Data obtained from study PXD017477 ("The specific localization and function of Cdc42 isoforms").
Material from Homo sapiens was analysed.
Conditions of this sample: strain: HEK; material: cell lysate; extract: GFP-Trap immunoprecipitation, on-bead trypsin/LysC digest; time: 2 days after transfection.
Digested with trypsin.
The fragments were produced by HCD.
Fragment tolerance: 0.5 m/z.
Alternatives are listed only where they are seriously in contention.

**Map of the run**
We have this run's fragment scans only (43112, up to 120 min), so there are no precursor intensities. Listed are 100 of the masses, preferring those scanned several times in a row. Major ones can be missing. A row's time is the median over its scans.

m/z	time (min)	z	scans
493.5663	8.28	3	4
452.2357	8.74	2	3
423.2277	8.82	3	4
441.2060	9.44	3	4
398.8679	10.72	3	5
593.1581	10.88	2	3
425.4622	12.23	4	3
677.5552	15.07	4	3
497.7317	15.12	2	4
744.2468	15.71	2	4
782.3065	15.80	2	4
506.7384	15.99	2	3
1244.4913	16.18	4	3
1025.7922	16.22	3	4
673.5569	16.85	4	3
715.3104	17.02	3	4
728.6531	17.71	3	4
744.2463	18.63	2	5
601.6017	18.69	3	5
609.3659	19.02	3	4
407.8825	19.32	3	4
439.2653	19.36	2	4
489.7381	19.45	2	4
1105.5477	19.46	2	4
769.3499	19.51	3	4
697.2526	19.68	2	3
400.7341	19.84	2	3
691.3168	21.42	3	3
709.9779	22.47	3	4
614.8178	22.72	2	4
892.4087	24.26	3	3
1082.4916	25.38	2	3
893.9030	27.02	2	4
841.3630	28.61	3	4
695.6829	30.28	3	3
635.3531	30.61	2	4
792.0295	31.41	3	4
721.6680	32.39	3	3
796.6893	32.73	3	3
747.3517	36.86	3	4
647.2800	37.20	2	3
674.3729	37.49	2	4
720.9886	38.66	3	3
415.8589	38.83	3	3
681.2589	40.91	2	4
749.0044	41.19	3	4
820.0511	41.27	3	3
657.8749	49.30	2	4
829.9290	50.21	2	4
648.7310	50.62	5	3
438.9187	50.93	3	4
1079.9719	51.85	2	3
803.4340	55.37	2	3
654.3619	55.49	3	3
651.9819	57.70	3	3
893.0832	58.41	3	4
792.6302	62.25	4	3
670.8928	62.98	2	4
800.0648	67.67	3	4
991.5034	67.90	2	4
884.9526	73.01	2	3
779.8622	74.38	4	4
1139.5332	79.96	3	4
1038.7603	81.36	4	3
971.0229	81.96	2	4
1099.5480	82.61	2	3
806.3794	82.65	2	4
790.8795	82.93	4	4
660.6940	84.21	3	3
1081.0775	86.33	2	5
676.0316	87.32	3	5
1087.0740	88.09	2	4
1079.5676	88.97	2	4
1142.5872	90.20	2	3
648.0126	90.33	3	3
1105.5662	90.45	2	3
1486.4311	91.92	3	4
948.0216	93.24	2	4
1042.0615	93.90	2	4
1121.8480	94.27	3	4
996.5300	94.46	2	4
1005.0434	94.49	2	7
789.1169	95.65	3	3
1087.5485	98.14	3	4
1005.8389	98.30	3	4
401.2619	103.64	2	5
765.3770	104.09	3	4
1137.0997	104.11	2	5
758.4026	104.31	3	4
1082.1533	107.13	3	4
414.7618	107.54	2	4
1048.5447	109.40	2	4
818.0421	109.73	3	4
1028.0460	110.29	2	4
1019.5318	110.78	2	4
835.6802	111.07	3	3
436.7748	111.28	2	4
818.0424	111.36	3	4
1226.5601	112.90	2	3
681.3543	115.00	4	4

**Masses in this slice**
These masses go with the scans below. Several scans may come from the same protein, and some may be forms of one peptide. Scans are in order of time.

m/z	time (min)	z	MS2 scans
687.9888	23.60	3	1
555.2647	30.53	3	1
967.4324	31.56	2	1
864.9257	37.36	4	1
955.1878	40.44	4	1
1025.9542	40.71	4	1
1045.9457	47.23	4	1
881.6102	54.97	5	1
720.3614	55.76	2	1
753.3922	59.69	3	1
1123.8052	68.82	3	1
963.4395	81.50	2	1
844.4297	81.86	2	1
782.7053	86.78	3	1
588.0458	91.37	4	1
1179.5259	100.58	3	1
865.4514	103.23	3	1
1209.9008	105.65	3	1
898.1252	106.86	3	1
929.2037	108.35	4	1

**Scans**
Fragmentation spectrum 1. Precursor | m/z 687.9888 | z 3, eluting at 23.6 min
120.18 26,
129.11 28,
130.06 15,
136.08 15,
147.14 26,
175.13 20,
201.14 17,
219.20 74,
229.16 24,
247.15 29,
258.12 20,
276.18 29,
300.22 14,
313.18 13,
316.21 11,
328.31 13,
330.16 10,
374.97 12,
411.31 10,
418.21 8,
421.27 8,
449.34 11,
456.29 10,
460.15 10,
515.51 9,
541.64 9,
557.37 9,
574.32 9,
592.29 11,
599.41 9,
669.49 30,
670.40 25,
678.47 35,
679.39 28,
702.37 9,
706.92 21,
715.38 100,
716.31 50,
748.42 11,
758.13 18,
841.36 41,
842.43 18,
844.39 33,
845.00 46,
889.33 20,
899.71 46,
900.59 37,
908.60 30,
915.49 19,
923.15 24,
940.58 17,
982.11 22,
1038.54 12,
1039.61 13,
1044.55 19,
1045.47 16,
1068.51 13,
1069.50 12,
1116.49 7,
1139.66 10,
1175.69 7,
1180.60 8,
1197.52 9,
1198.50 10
Annotation: 147.14 y1 | 449.34 y4 | 678.47 y6 | 841.36 y7 | 421.27 y7²⁺ | 940.58 y8 | 1068.51 y9 | 1197.52 y10 | 599.41 y10²⁺ | 706.92 y12²⁺ | 844.39 y15²⁺ | 908.60 y16²⁺ | 982.11 y17²⁺ | 247.15 b2 | 129.11 y1-H2O | 258.12 y2-NH3 | 328.31 y3-H2O | 229.16 b2-H2O | 219.20 a2 | 120.18 F immonium | 136.08 Y immonium | 842.43 y7+i
Candidate sequences:
1. VFQSSTSQEQVYNDCAKK - probable

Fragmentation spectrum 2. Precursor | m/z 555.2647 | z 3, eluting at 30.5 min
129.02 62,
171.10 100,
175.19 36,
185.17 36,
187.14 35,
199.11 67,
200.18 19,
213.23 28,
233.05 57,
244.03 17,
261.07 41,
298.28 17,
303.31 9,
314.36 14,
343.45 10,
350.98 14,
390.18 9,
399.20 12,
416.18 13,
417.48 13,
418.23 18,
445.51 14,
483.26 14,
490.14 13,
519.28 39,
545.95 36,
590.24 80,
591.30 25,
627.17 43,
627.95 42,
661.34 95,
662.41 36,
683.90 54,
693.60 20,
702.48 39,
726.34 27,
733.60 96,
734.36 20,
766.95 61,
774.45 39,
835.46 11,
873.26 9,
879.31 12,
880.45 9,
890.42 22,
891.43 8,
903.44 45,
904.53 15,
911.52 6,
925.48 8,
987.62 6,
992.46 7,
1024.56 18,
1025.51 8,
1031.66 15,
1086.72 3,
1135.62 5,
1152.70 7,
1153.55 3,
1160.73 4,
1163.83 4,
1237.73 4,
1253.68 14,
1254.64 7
Annotation: 175.19 y1 | 416.18 y3 | 519.28 y4 | 590.24 y5 | 661.34 y6 | 774.45 y7 | 903.44 y8 | 1031.66 y9 | 1160.73 y10 | 702.48 y12²⁺ | 766.95 y13²⁺ | 261.07 b2 | 390.18 b3 | 890.42 b7 | 445.51 b7²⁺ | 399.20 y3-NH3 | 233.05 a2 | 591.30 y5+i | 662.41 y6+i | 891.43 b7+i | 904.53 y8+i
Candidate sequences:
1. MEENEKELAACQLR - probable

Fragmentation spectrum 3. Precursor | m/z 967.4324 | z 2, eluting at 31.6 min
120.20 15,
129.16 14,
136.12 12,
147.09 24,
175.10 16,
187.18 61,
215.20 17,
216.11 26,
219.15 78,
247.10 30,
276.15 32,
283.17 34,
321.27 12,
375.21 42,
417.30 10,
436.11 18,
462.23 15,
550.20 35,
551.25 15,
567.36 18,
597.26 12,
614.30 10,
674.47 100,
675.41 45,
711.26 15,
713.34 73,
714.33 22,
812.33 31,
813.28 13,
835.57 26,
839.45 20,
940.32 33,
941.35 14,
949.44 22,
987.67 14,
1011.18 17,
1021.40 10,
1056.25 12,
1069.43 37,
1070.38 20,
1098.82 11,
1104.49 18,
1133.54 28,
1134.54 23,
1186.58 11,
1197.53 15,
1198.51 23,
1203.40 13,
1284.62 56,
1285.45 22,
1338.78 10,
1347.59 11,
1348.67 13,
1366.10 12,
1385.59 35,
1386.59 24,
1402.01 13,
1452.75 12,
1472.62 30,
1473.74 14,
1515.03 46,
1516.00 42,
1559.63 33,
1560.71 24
Compared with scan 1, the neutral mass is about 128.09 Da lighter. The peaks in common include that scan's b2 and y1. Moved by the same mass: scan 1's y4 to 321.27 (y3 here), y6 to 550.20 (y5 here), y7 to 713.34 (y6 here), y8 to 812.33 (y7 here), y9 to 940.32 (y8 here).
Annotation: 147.09 y1 | 321.27 y3 | 436.11 y4 | 550.20 y5 | 713.34 y6 | 812.33 y7 | 940.32 y8 | 1069.43 y9 | 1197.53 y10 | 1284.62 y11 | 1385.59 y12 | 1472.62 y13 | 1559.63 y14 | 247.10 b2 | 375.21 b3 | 462.23 b4 | 129.16 y1-H2O | 1104.49 b10-H2O | 219.15 a2 | 120.20 F immonium | 136.12 Y immonium | 551.25 y5+i | 714.33 y6+i | 813.28 y7+i | 941.35 y8+i | 1070.38 y9+i | 1285.45 y11+i | 1386.59 y12+i | 1473.74 y13+i | 1560.71 y14+i
Candidate sequences:
1. VFQSSTSQEQVYNDCAK - probable

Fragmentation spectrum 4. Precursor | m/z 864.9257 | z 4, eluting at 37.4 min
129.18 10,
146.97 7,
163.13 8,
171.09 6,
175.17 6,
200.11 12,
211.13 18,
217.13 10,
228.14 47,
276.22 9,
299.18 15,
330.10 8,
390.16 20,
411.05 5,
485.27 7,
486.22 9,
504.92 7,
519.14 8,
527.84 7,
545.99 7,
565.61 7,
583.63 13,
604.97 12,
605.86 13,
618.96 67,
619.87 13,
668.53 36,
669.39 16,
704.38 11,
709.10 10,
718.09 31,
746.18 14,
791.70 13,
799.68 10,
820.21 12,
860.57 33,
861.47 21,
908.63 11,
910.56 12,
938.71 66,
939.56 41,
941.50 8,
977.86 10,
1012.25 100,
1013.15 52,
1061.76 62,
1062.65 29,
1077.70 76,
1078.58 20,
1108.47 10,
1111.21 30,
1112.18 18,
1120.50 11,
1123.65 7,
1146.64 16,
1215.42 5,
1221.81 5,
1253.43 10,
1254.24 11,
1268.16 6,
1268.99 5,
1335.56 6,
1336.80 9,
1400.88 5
Annotation: 146.97 y1 | 276.22 y2 | 390.16 y3 | 938.71 y16²⁺ | 1012.25 y17²⁺ | 1061.76 y18²⁺ | 1111.21 y19²⁺ | 1146.64 y20²⁺ | 1268.16 y22²⁺ | 1400.88 y24²⁺ | 228.14 b2 | 299.18 b3 | 519.14 b9²⁺ | 583.63 b10²⁺ | 618.96 b11²⁺ | 1335.56 b12 | 668.53 b12²⁺ | 718.09 b13²⁺ | 791.70 b14²⁺ | 820.21 b15²⁺ | 129.18 y1-H2O | 486.22 y4-NH3 | 211.13 b2-NH3 | 200.11 a2
Candidate sequences:
1. VQATEKHQDQAVVFGVDDNQDYNRPVINEK - confident

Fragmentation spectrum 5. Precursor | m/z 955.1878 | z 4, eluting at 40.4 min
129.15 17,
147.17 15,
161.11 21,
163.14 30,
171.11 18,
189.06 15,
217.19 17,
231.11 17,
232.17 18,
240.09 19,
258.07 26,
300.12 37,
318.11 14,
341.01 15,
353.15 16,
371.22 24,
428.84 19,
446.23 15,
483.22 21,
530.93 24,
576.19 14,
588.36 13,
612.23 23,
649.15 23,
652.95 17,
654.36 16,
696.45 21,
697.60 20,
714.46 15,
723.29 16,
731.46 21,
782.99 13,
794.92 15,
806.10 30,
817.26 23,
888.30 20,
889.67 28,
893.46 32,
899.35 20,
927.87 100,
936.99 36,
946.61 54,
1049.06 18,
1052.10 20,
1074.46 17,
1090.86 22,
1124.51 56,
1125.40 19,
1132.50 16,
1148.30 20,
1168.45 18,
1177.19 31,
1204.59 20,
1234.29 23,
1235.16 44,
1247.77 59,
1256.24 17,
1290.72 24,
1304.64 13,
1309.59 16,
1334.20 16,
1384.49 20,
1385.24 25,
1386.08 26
Annotation: 147.17 y1 | 1309.59 y12 | 649.15 y18³⁺ | 1177.19 y22²⁺ | 1234.29 y23²⁺ | 1290.72 y24²⁺ | 1334.20 y25²⁺ | 1384.49 y26²⁺ | 189.06 b2 | 318.11 b3 | 446.23 b4 | 893.46 b17²⁺ | 936.99 b18²⁺ | 1148.30 b33³⁺ | 129.15 y1-H2O | 171.11 b2-H2O | 300.12 b3-H2O | 927.87 b18-H2O²⁺ | 161.11 a2 | 1090.86 b21²⁺ or y31³⁺ | 1124.51 y32³⁺ or y21-H2O²⁺
Candidate sequences:
1. STEQTTTNSVTSLNSPHSGLHTINGEGMEESQSPMK via the M+1 peak - likely
2. STEQTTTNSVTSLNSPHSGLHTIN(deam)GEGMEESQSPMK - unlikely
A deamidated peptide is hard to tell from a heavier isotope of the unmodified one.

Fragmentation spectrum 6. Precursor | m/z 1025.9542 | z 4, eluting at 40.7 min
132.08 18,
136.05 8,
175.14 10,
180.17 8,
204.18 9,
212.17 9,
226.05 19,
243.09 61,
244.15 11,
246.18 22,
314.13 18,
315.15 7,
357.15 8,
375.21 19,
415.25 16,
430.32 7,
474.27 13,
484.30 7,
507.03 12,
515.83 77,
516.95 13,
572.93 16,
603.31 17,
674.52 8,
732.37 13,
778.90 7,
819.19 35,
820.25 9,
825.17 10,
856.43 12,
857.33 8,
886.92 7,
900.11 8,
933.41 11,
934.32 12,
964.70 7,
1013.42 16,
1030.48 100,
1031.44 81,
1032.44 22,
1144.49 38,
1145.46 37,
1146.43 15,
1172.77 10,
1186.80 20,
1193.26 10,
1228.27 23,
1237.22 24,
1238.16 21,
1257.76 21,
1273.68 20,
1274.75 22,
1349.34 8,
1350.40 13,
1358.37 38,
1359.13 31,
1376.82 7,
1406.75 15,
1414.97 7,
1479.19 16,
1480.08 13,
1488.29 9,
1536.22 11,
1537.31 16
Annotation: 175.14 y1 | 246.18 y2 | 375.21 y3 | 474.27 y4 | 603.31 y5 | 732.37 y6 | 933.41 y8 | 1030.48 y9 | 515.83 y9²⁺ | 1144.49 y10 | 572.93 y10²⁺ | 1273.68 y11 | 243.09 b2 | 314.13 b3 | 415.25 b4 | 1186.80 b22²⁺ | 1237.22 b23²⁺ | 825.17 b23³⁺ | 1358.37 b25²⁺ | 1414.97 b26²⁺ | 1479.19 b27²⁺ | 1536.22 b28²⁺ | 357.15 y3-H2O | 1013.42 y9-NH3 | 226.05 b2-NH3 | 484.30 b5-H2O | 1349.34 b25-H2O²⁺ | 136.05 Y immonium | 1031.44 y9+i
Candidate sequences:
1. NQATSATSEKDNDDDQSDKGTYTIELENPNSEEVEAR - confident

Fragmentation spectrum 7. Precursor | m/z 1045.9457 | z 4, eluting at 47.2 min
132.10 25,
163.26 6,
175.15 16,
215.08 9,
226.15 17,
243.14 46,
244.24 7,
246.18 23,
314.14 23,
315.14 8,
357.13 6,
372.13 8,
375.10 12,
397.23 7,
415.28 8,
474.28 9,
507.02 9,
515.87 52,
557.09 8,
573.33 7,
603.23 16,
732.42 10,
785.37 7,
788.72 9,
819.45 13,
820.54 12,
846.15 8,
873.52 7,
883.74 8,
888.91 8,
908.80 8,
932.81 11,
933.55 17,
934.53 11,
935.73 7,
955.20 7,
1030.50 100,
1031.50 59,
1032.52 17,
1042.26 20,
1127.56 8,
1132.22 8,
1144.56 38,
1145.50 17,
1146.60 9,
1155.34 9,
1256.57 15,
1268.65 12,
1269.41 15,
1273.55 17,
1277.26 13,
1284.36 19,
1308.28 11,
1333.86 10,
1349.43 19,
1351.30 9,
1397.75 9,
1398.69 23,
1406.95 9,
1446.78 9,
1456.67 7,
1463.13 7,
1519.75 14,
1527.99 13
Annotation: 175.15 y1 | 246.18 y2 | 375.10 y3 | 474.28 y4 | 603.23 y5 | 732.42 y6 | 819.45 y7 | 933.55 y8 | 1030.50 y9 | 515.87 y9²⁺ | 1144.56 y10 | 1273.55 y11 | 243.14 b2 | 314.14 b3 | 415.28 b4 | 573.33 b6 | 1277.26 b23²⁺ | 1333.86 b24²⁺ | 357.13 y3-H2O | 1127.56 y10-NH3 | 226.15 b2-NH3 | 397.23 b4-H2O | 372.13 b8-H3PO4²⁺ | 785.37 b22-H3PO4³⁺ | 1349.43 b25-H3PO4²⁺ | 215.08 a2 | 1256.57 y11-NH3 or y33³⁺ | 934.53 y8+i | 1031.50 y9+i | 1145.50 y10+i
Candidate sequences:
1. NQATSATS(ph)EKDNDDDQSDKGTYTIELENPNSEEVEAR - unlikely
2. NQATSATSEKDNDDDQS(ph)DKGTYTIELENPNSEEVEAR - unlikely
3. NQATSAT(ph)SEKDNDDDQSDKGTYTIELENPNSEEVEAR - unlikely
4. NQATSATSEKDNDDDQSDKGT(ph)YTIELENPNSEEVEAR - unlikely
The site of the modification is ambiguous.

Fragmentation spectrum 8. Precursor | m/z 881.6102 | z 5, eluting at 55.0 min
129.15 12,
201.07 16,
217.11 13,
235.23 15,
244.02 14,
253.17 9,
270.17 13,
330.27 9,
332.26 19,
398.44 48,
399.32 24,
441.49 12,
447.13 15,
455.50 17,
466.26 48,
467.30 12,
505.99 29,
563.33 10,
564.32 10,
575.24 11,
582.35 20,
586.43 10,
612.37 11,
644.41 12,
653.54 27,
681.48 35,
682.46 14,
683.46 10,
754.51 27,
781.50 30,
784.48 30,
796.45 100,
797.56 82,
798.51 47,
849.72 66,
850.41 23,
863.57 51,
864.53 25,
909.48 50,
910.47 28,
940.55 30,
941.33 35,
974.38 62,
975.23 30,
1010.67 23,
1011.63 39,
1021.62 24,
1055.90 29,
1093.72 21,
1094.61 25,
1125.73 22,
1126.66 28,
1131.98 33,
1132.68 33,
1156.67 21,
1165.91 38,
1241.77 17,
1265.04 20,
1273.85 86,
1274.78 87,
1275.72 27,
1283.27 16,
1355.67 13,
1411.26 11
Annotation: 466.26 y4 | 784.48 y7 | 754.51 y13²⁺ | 863.57 y15²⁺ | 1156.67 y21²⁺ | 1273.85 y23²⁺ | 849.72 y23³⁺ | 940.55 y26³⁺ | 974.38 y27³⁺ | 1093.72 y30³⁺ | 1131.98 y31³⁺ | 1165.91 y32³⁺ | 1241.77 y34³⁺ | 270.17 b2 | 398.44 b3 | 582.35 b5 | 681.48 b6 | 796.45 b7 | 909.48 b8 | 455.50 b8²⁺ | 1010.67 b9 | 505.99 b9²⁺ | 563.33 b10²⁺ | 1355.67 b12 | 1283.27 b24²⁺ | 253.17 b2-NH3 | 653.54 y11²⁺ or a6 | 1125.73 b21²⁺ or b10 | 467.30 y4+i | 682.46 b6+i | 910.47 b8+i
Candidate sequences:
1. IRQPSVDLTDDDQTSSVPHSAISDIMSSDQETYSCKPHGR via the M+1 peak - probable

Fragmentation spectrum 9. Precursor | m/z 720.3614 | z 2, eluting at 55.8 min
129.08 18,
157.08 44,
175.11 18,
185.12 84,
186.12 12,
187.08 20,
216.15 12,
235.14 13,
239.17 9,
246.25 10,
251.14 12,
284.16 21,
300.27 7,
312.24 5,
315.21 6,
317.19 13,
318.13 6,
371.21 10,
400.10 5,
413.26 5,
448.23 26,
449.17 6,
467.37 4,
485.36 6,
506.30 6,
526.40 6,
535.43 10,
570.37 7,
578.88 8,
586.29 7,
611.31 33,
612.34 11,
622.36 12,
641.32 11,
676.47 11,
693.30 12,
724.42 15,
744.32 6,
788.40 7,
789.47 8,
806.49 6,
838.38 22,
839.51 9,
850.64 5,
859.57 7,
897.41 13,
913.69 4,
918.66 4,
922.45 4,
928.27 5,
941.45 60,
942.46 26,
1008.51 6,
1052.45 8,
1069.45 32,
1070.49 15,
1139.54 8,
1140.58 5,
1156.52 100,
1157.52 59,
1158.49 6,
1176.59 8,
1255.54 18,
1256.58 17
Annotation: 175.11 y1 | 246.25 y2 | 317.19 y3 | 448.23 y4 | 611.31 y5 | 724.42 y6 | 838.38 y7 | 941.45 y8 | 1069.45 y9 | 535.43 y9²⁺ | 1156.52 y10 | 578.88 y10²⁺ | 1255.54 y11 | 185.12 b2 | 284.16 b3 | 371.21 b4 | 300.27 y3-NH3 | 1052.45 y9-NH3 | 1139.54 y10-NH3 | 1176.59 b11-H2O | 157.08 a2 | 449.17 y4+i | 612.34 y5+i | 839.51 y7+i | 942.46 y8+i | 1070.49 y9+i | 1140.58 y10-NH3+i | 1157.52 y10+i | 1256.58 y11+i
Candidate sequences:
1. ALVSQCNLYMAAR - probable

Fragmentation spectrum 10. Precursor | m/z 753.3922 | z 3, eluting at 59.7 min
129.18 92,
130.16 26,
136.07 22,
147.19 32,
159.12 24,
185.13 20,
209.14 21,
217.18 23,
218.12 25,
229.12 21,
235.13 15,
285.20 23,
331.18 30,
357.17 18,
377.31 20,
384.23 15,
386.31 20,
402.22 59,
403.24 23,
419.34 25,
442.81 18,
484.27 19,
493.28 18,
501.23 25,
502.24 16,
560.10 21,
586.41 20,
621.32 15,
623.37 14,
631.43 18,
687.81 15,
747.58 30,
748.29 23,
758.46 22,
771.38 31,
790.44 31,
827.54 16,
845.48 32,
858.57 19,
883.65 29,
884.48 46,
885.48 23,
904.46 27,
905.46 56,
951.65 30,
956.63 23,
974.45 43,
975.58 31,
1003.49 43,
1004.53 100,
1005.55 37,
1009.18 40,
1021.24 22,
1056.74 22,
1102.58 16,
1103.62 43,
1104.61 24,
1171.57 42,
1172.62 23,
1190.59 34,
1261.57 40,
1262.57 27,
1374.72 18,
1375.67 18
Annotation: 147.19 y1 | 218.12 y2 | 493.28 y4 | 621.32 y5 | 758.46 y6 | 845.48 y7 | 974.45 y8 | 1190.59 y10 | 1261.57 y11 | 631.43 y11²⁺ | 1374.72 y12 | 687.81 y12²⁺ | 951.65 y17²⁺ | 1009.18 y18²⁺ | 357.17 b3 | 771.38 b7 | 884.48 b8 | 442.81 b8²⁺ | 1171.57 b11 | 586.41 b11²⁺ | 883.65 b16²⁺ | 1021.24 b18²⁺ | 129.18 y1-H2O | 386.31 b7²⁺ or a4 | 1056.74 b19²⁺ or y19-H2O²⁺ | 747.58 parent-H2O³⁺ | 885.48 b8+i | 975.58 y8+i | 1172.62 b11+i | 1262.57 y11+i | 1375.67 y12+i
Candidate sequences:
1. KIDGQQTIIACIESHQFQAK - probable

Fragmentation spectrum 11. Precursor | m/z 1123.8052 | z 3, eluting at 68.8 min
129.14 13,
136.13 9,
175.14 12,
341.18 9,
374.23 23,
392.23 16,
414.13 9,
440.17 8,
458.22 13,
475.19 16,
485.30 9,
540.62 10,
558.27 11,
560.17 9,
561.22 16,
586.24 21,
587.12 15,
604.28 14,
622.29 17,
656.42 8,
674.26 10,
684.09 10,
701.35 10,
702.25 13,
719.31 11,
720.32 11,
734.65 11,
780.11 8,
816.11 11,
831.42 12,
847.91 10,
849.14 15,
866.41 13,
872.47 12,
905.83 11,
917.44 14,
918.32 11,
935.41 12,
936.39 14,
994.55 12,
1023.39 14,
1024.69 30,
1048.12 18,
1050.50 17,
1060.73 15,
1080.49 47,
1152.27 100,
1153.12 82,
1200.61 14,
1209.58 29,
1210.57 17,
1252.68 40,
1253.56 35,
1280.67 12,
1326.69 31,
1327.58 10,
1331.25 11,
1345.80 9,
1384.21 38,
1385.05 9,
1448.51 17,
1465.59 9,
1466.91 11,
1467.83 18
Annotation: 392.23 y4 | 622.29 y6 | 1080.49 y10 | 1280.67 y12 | 1024.69 y19²⁺ | 1152.27 y22²⁺ | 1252.68 y24²⁺ | 475.19 b5 | 604.28 b6 | 719.31 b7 | 866.41 b8 | 129.14 y1-H2O | 458.22 b5-NH3 | 586.24 b6-H2O | 702.25 b7-NH3 | 935.41 b9-H2O | 936.39 b9-NH3 | 374.23 b4 or y4-H2O | 136.13 Y immonium
Candidate sequences:
1. SGNDTEDFSNPSACSDIYGESISSHFTESTGK - probable

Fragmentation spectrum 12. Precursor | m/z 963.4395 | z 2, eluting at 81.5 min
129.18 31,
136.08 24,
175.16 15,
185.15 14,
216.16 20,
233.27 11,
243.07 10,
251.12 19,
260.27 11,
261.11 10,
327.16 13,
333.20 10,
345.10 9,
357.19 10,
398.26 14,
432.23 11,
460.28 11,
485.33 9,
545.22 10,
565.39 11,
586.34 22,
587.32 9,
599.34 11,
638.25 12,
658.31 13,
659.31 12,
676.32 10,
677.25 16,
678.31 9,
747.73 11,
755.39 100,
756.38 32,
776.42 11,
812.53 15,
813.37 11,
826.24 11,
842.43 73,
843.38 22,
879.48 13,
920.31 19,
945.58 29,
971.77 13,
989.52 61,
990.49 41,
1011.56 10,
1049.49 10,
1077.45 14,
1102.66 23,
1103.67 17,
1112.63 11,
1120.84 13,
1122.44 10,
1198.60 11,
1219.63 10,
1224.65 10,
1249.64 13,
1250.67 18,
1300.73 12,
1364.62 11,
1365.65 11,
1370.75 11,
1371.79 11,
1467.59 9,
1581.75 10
Annotation: 175.16 y1 | 333.20 y3 | 432.23 y4 | 658.31 y6 | 755.39 y7 | 842.43 y8 | 989.52 y9 | 1102.66 y10 | 1249.64 y11 | 1364.62 y12 | 1467.59 y13 | 1581.75 y14 | 216.16 b2 | 345.10 b3 | 677.25 b6 | 1365.65 b12 | 327.16 b3-H2O | 545.22 b5-NH3 | 920.31 b8-NH3 | 756.38 y7+i | 843.38 y8+i | 990.49 y9+i | 1103.67 y10+i
Candidate sequences:
1. NTENCDFLFSPPEVTGR - probable

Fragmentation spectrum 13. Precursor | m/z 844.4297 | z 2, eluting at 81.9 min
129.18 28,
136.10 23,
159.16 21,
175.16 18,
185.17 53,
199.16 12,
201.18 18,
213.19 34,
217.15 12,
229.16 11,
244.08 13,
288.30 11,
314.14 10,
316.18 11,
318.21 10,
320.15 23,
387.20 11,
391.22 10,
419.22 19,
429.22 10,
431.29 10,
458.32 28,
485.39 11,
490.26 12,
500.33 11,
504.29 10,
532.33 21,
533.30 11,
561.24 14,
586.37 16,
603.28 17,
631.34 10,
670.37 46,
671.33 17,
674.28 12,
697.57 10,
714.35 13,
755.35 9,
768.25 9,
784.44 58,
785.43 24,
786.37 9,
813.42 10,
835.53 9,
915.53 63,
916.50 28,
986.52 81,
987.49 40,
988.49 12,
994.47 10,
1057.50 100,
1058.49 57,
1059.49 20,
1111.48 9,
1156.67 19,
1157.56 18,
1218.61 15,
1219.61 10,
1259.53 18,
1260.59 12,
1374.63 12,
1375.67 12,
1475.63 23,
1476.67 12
Annotation: 175.16 y1 | 288.30 y2 | 387.20 y3 | 458.32 y4 | 670.37 y6 | 784.44 y7 | 915.53 y8 | 986.52 y9 | 1057.50 y10 | 1156.67 y11 | 1259.53 y12 | 1374.63 y13 | 1475.63 y14 | 213.19 b2 | 314.14 b3 | 429.22 b4 | 532.33 b5 | 631.34 b6 | 755.35 b8-H2O | 185.17 a2 | 504.29 a5 | 603.28 a6 | 674.28 a7 | 835.53 parent-H2O²⁺ | 671.33 y6+i | 785.43 y7+i | 916.50 y8+i | 987.49 y9+i | 1058.49 y10+i | 1260.59 y12+i | 1375.67 y13+i | 1476.67 y14+i
Candidate sequences:
1. LVTDCVAAMNPDAVLR - probable

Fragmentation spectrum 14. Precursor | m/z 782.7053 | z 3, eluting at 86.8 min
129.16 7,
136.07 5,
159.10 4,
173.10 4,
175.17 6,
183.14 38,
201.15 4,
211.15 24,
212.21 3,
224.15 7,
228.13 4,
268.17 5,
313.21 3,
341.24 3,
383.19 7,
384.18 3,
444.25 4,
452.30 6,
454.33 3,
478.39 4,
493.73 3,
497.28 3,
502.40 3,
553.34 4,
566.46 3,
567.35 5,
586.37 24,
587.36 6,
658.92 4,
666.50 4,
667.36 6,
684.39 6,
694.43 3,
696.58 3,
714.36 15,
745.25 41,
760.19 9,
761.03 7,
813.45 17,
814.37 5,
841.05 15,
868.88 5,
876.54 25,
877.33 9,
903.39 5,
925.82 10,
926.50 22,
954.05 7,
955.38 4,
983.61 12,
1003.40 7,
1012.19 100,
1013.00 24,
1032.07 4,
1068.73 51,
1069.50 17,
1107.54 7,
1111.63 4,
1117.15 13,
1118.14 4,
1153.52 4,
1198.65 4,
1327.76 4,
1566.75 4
Annotation: 175.17 y1 | 553.34 y5 | 684.39 y6 | 955.38 y8 | 841.05 y14²⁺ | 876.54 y15²⁺ | 925.82 y16²⁺ | 983.61 y17²⁺ | 1012.19 y18²⁺ | 1068.73 y19²⁺ | 1117.15 y20²⁺ | 745.25 y20³⁺ | 211.15 b2 | 666.50 b7 | 696.58 b13²⁺ | 667.36 y6-NH3 | 183.14 a2 | 567.35 a6 | 136.07 Y immonium
Candidate sequences:
1. LPIGDVATQYFADRDMFCAGR - probable

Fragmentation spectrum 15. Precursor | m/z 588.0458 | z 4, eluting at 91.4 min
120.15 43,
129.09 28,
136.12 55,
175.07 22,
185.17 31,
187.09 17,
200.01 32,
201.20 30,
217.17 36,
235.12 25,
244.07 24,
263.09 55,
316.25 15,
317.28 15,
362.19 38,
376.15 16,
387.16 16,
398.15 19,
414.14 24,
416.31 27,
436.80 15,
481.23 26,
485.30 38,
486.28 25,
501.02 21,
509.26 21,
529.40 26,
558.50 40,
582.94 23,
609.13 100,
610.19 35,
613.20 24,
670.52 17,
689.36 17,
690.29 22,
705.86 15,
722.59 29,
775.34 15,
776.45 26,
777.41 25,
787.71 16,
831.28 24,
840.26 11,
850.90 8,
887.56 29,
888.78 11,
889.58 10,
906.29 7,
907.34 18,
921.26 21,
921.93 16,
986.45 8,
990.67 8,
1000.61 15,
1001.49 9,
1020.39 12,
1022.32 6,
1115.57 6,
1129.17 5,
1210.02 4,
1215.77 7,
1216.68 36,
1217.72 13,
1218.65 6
Annotation: 175.07 y1 | 416.31 y3 | 529.40 y4 | 887.56 y7 | 1000.61 y8 | 501.02 y8²⁺ | 558.50 y9²⁺ | 1216.68 y10 | 609.13 y10²⁺ | 722.59 y12²⁺ | 921.26 y15²⁺ | 263.09 b2 | 362.19 b3 | 509.26 b4 | 775.34 b6 | 906.29 b7 | 1020.39 b8 | 235.12 a2 | 481.23 a4 | 120.15 F immonium | 136.12 Y immonium | 1001.49 y8+i | 1217.72 y10+i
Candidate sequences:
1. FDVFYCMNITDIDDKIIKR - probable

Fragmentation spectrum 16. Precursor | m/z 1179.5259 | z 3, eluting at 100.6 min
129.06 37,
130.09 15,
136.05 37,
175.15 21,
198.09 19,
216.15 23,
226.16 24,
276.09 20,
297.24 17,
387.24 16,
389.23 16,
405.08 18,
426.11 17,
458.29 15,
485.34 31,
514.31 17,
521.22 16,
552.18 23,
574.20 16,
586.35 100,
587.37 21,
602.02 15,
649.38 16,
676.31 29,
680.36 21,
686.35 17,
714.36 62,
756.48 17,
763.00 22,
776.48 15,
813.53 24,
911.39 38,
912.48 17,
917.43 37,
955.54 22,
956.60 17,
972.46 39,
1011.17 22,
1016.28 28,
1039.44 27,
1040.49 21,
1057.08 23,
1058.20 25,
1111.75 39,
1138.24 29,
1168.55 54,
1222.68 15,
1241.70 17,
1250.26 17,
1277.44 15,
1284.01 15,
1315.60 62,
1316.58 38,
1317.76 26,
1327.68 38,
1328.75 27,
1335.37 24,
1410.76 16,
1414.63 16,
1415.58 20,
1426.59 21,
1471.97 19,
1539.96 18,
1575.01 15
Annotation: 276.09 y2 | 552.18 y4 | 680.36 y5 | 911.39 y7 | 1039.44 y8 | 1168.55 y9 | 1315.60 y10 | 1414.63 y11 | 1426.59 y23²⁺ | 1539.96 y25²⁺ | 458.29 b4 | 686.35 b6 | 972.46 b9 | 1111.75 b19²⁺ | 129.06 y1-H2O | 387.24 y3-H2O | 955.54 b9-NH3 | 405.08 y3 or y6²⁺ | 136.05 Y immonium | 912.48 y7+i | 956.60 b9-NH3+i | 1040.49 y8+i | 1316.58 y10+i
Candidate sequences:
1. SLKELDQGTPQYMENMEQVFEQCQQFEEK - probable

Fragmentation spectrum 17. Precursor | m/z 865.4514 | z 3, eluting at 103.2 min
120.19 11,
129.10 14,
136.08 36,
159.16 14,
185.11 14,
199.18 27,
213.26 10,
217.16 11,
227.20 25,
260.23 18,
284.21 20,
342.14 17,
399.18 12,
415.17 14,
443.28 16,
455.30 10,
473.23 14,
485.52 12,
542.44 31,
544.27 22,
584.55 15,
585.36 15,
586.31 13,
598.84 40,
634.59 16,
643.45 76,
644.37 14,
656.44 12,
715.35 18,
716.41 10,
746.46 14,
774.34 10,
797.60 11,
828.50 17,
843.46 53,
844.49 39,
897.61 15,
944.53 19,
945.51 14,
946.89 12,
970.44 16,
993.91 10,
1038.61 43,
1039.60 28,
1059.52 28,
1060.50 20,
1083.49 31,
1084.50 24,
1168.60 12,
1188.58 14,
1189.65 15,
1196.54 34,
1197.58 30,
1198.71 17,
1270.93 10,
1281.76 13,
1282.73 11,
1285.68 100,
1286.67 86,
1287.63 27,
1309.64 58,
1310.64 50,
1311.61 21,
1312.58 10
Annotation: 260.23 y2 | 746.46 y6 | 843.46 y7 | 944.53 y8 | 1059.52 y9 | 1188.58 y10 | 1285.68 y11 | 643.45 y11²⁺ | 774.34 b8 | 970.44 b10 | 1083.49 b11 | 542.44 b11²⁺ | 1196.54 b12 | 598.84 b12²⁺ | 1309.64 b13 | 129.10 y1-H2O | 120.19 F immonium | 945.51 y8+i | 1060.50 y9+i | 1084.50 b11+i | 1197.58 b12+i | 1286.67 y11+i | 1310.64 b13+i
Candidate sequences:
1. GGDGPMCRPVILLPEDTPPFLELK - probable

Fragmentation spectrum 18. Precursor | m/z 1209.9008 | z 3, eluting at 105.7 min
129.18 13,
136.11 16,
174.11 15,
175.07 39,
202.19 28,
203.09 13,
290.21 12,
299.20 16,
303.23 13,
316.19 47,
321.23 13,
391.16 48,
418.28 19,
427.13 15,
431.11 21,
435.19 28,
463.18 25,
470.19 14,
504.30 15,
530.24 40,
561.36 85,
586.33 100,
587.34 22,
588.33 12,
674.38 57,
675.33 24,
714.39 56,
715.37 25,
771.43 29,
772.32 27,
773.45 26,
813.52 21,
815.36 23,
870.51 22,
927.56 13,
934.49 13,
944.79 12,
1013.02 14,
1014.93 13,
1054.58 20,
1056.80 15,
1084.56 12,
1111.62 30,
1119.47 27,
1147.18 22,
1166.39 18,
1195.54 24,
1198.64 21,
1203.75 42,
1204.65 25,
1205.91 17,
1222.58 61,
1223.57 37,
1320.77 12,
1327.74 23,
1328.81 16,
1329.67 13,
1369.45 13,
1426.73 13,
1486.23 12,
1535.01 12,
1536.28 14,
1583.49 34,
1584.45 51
Annotation: 175.07 y1 | 290.21 y2 | 391.16 y3 | 504.30 y4 | 561.36 y5 | 674.38 y6 | 773.45 y7 | 1203.75 y22²⁺ | 1535.01 y27²⁺ | 1583.49 y28²⁺ | 202.19 b2 | 316.19 b4 | 463.18 b5 | 815.36 b8 | 530.24 b10²⁺ | 1222.58 b11 | 174.11 a2 | 435.19 a5 | 934.49 a9 | 136.11 Y immonium | 675.33 y6+i | 1223.57 b11+i
Candidate sequences:
1. NSGGFPVRFPYPCTQT[-18.0106]ELAM[+15.9949]IGEEECVLGLTDR - unlikely
2. NSGGFPVRFPYPCT[-18.0106]QTELAM[+15.9949]IGEEECVLGLTDR - unlikely
3. NSGGFPVRFPYPCTQTE[-18.0106]LAM[+15.9949]IGEEECVLGLTDR - unlikely
The site of the modification is ambiguous.

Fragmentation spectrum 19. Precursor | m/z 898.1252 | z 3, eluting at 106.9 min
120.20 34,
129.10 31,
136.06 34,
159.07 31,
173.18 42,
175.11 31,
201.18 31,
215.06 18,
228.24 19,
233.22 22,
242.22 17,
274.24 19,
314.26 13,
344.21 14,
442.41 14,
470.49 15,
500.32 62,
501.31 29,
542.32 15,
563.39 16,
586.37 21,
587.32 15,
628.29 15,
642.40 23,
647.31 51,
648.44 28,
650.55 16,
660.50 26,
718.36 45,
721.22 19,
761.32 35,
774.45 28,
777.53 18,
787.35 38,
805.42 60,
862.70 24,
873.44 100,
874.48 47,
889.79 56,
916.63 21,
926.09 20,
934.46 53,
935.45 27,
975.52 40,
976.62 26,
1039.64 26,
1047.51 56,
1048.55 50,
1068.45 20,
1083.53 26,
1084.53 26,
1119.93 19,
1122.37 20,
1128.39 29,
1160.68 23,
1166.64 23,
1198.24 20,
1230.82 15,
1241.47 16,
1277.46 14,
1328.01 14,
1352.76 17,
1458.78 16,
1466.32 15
Annotation: 175.11 y1 | 274.24 y2 | 500.32 y4 | 647.31 y5 | 718.36 y6 | 805.42 y7 | 934.46 y8 | 1047.51 y9 | 1160.68 y10 | 774.45 b7 | 873.44 b8 | 1083.53 b10 | 542.32 b10²⁺ | 650.55 b12-H2O²⁺ | 120.20 F immonium | 648.44 y5+i | 874.48 b8+i | 935.45 y8+i
Candidate sequences:
1. SGERETNVPISFSQLLESAFPEVR - confident

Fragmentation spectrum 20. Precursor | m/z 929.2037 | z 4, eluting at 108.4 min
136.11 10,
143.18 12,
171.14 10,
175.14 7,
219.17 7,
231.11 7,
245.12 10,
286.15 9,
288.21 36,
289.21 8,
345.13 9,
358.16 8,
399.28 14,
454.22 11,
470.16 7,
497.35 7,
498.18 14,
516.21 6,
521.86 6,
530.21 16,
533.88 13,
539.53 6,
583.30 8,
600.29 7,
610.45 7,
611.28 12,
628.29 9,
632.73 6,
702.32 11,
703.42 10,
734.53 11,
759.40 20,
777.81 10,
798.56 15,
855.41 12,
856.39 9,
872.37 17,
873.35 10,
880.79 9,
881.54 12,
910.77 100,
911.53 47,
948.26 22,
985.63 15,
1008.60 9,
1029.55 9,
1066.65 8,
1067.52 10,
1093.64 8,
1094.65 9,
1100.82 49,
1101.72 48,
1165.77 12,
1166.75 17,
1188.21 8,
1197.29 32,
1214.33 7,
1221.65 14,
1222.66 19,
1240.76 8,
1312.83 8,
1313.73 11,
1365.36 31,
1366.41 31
Annotation: 175.14 y1 | 288.21 y2 | 702.32 y6 | 759.40 y7 | 1066.65 y10 | 533.88 y10²⁺ | 1165.77 y11 | 583.30 y11²⁺ | 632.73 y12²⁺ | 1100.82 y20²⁺ | 777.81 y21³⁺ | 1365.36 y25²⁺ | 1029.55 y28³⁺ | 1067.52 y29³⁺ | 171.14 b2 | 286.15 b3 | 628.29 b6 | 1197.29 b11 | 1221.65 y22-H2O²⁺ | 497.35 b5-H2O | 498.18 b5-NH3 | 610.45 b6-H2O | 611.28 b6-NH3 | 1093.64 b20-H2O²⁺ | 143.18 a2 | 600.29 a6 | 855.41 y8-NH3 or b8-NH3 | 872.37 b8 or y8 | 910.77 y25³⁺ or b17-H2O²⁺ | 948.26 y26³⁺ or b26³⁺
Candidate sequences:
1. GIDDNLDEIPDGEMPQVDHLVFVVHGIGPVCDLR - probable

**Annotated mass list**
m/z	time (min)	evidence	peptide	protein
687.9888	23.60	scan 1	VFQSSTSQEQVYNDCAKK	KIF5B
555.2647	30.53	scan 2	MEENEKELAACQLR	KIF5B
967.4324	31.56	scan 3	VFQSSTSQEQVYNDCAK	KIF5B
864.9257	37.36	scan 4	VQATEKHQDQAVVFGVDDNQDYNRPVINEK	a variant or close relative of CEP170
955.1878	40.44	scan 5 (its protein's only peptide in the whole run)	STEQTTTNSVTSLNSPHSGLHTINGEGMEESQSPMK via the M+1 peak (uncertain)	KDM6A (rests on one peptide)
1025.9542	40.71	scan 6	NQATSATSEKDNDDDQSDKGTYTIELENPNSEEVEAR	CEP170
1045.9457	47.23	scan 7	NQATSATS(ph)EKDNDDDQSDKGTYTIELENPNSEEVEAR (only a guess)	CEP170, if the peptide is right
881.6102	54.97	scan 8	IRQPSVDLTDDDQTSSVPHSAISDIMSSDQETYSCKPHGR via the M+1 peak	CEP170
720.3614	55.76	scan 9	ALVSQCNLYMAAR	CARS1
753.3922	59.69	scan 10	KIDGQQTIIACIESHQFQAK	CAPZA2
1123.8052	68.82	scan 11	SGNDTEDFSNPSACSDIYGESISSHFTESTGK	R3HCC1L
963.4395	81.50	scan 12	NTENCDFLFSPPEVTGR	TACC3
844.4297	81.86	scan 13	LVTDCVAAMNPDAVLR	BPNT1
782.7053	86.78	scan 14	LPIGDVATQYFADRDMFCAGR	CCT7
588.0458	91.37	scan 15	FDVFYCMNITDIDDKIIKR	CARS1
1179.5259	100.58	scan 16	SLKELDQGTPQYMENMEQVFEQCQQFEEK	PACSIN2
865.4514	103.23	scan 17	GGDGPMCRPVILLPEDTPPFLELK	MSH6
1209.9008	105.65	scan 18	NSGGFPVRFPYPCTQT[-18.0106]ELAM[+15.9949]IGEEECVLGLTDR (only a guess)	ELP1, if the peptide is right
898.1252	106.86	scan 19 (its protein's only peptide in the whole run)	SGERETNVPISFSQLLESAFPEVR	THADA (rests on one peptide)
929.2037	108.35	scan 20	GIDDNLDEIPDGEMPQVDHLVFVVHGIGPVCDLR	SEC23IP

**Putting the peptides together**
- Scans 1, 2 and 3: 3 peptides of Kinesin-1 heavy chain (KIF5B, P33176). These scans cover residues 51-68 and 622-635 of its 963 residues.
- Scans 4, 6 and 8: 3 peptides of Centrosomal protein of 170 kDa (CEP170, Q5SW79) or of its close relatives. Scan 7 may belong here too.
- Scans 9 and 15: 2 peptides of Cysteine--tRNA ligase, cytoplasmic (CARS1, P49589). These scans cover residues 87-105 and 520-532 of its 748 residues.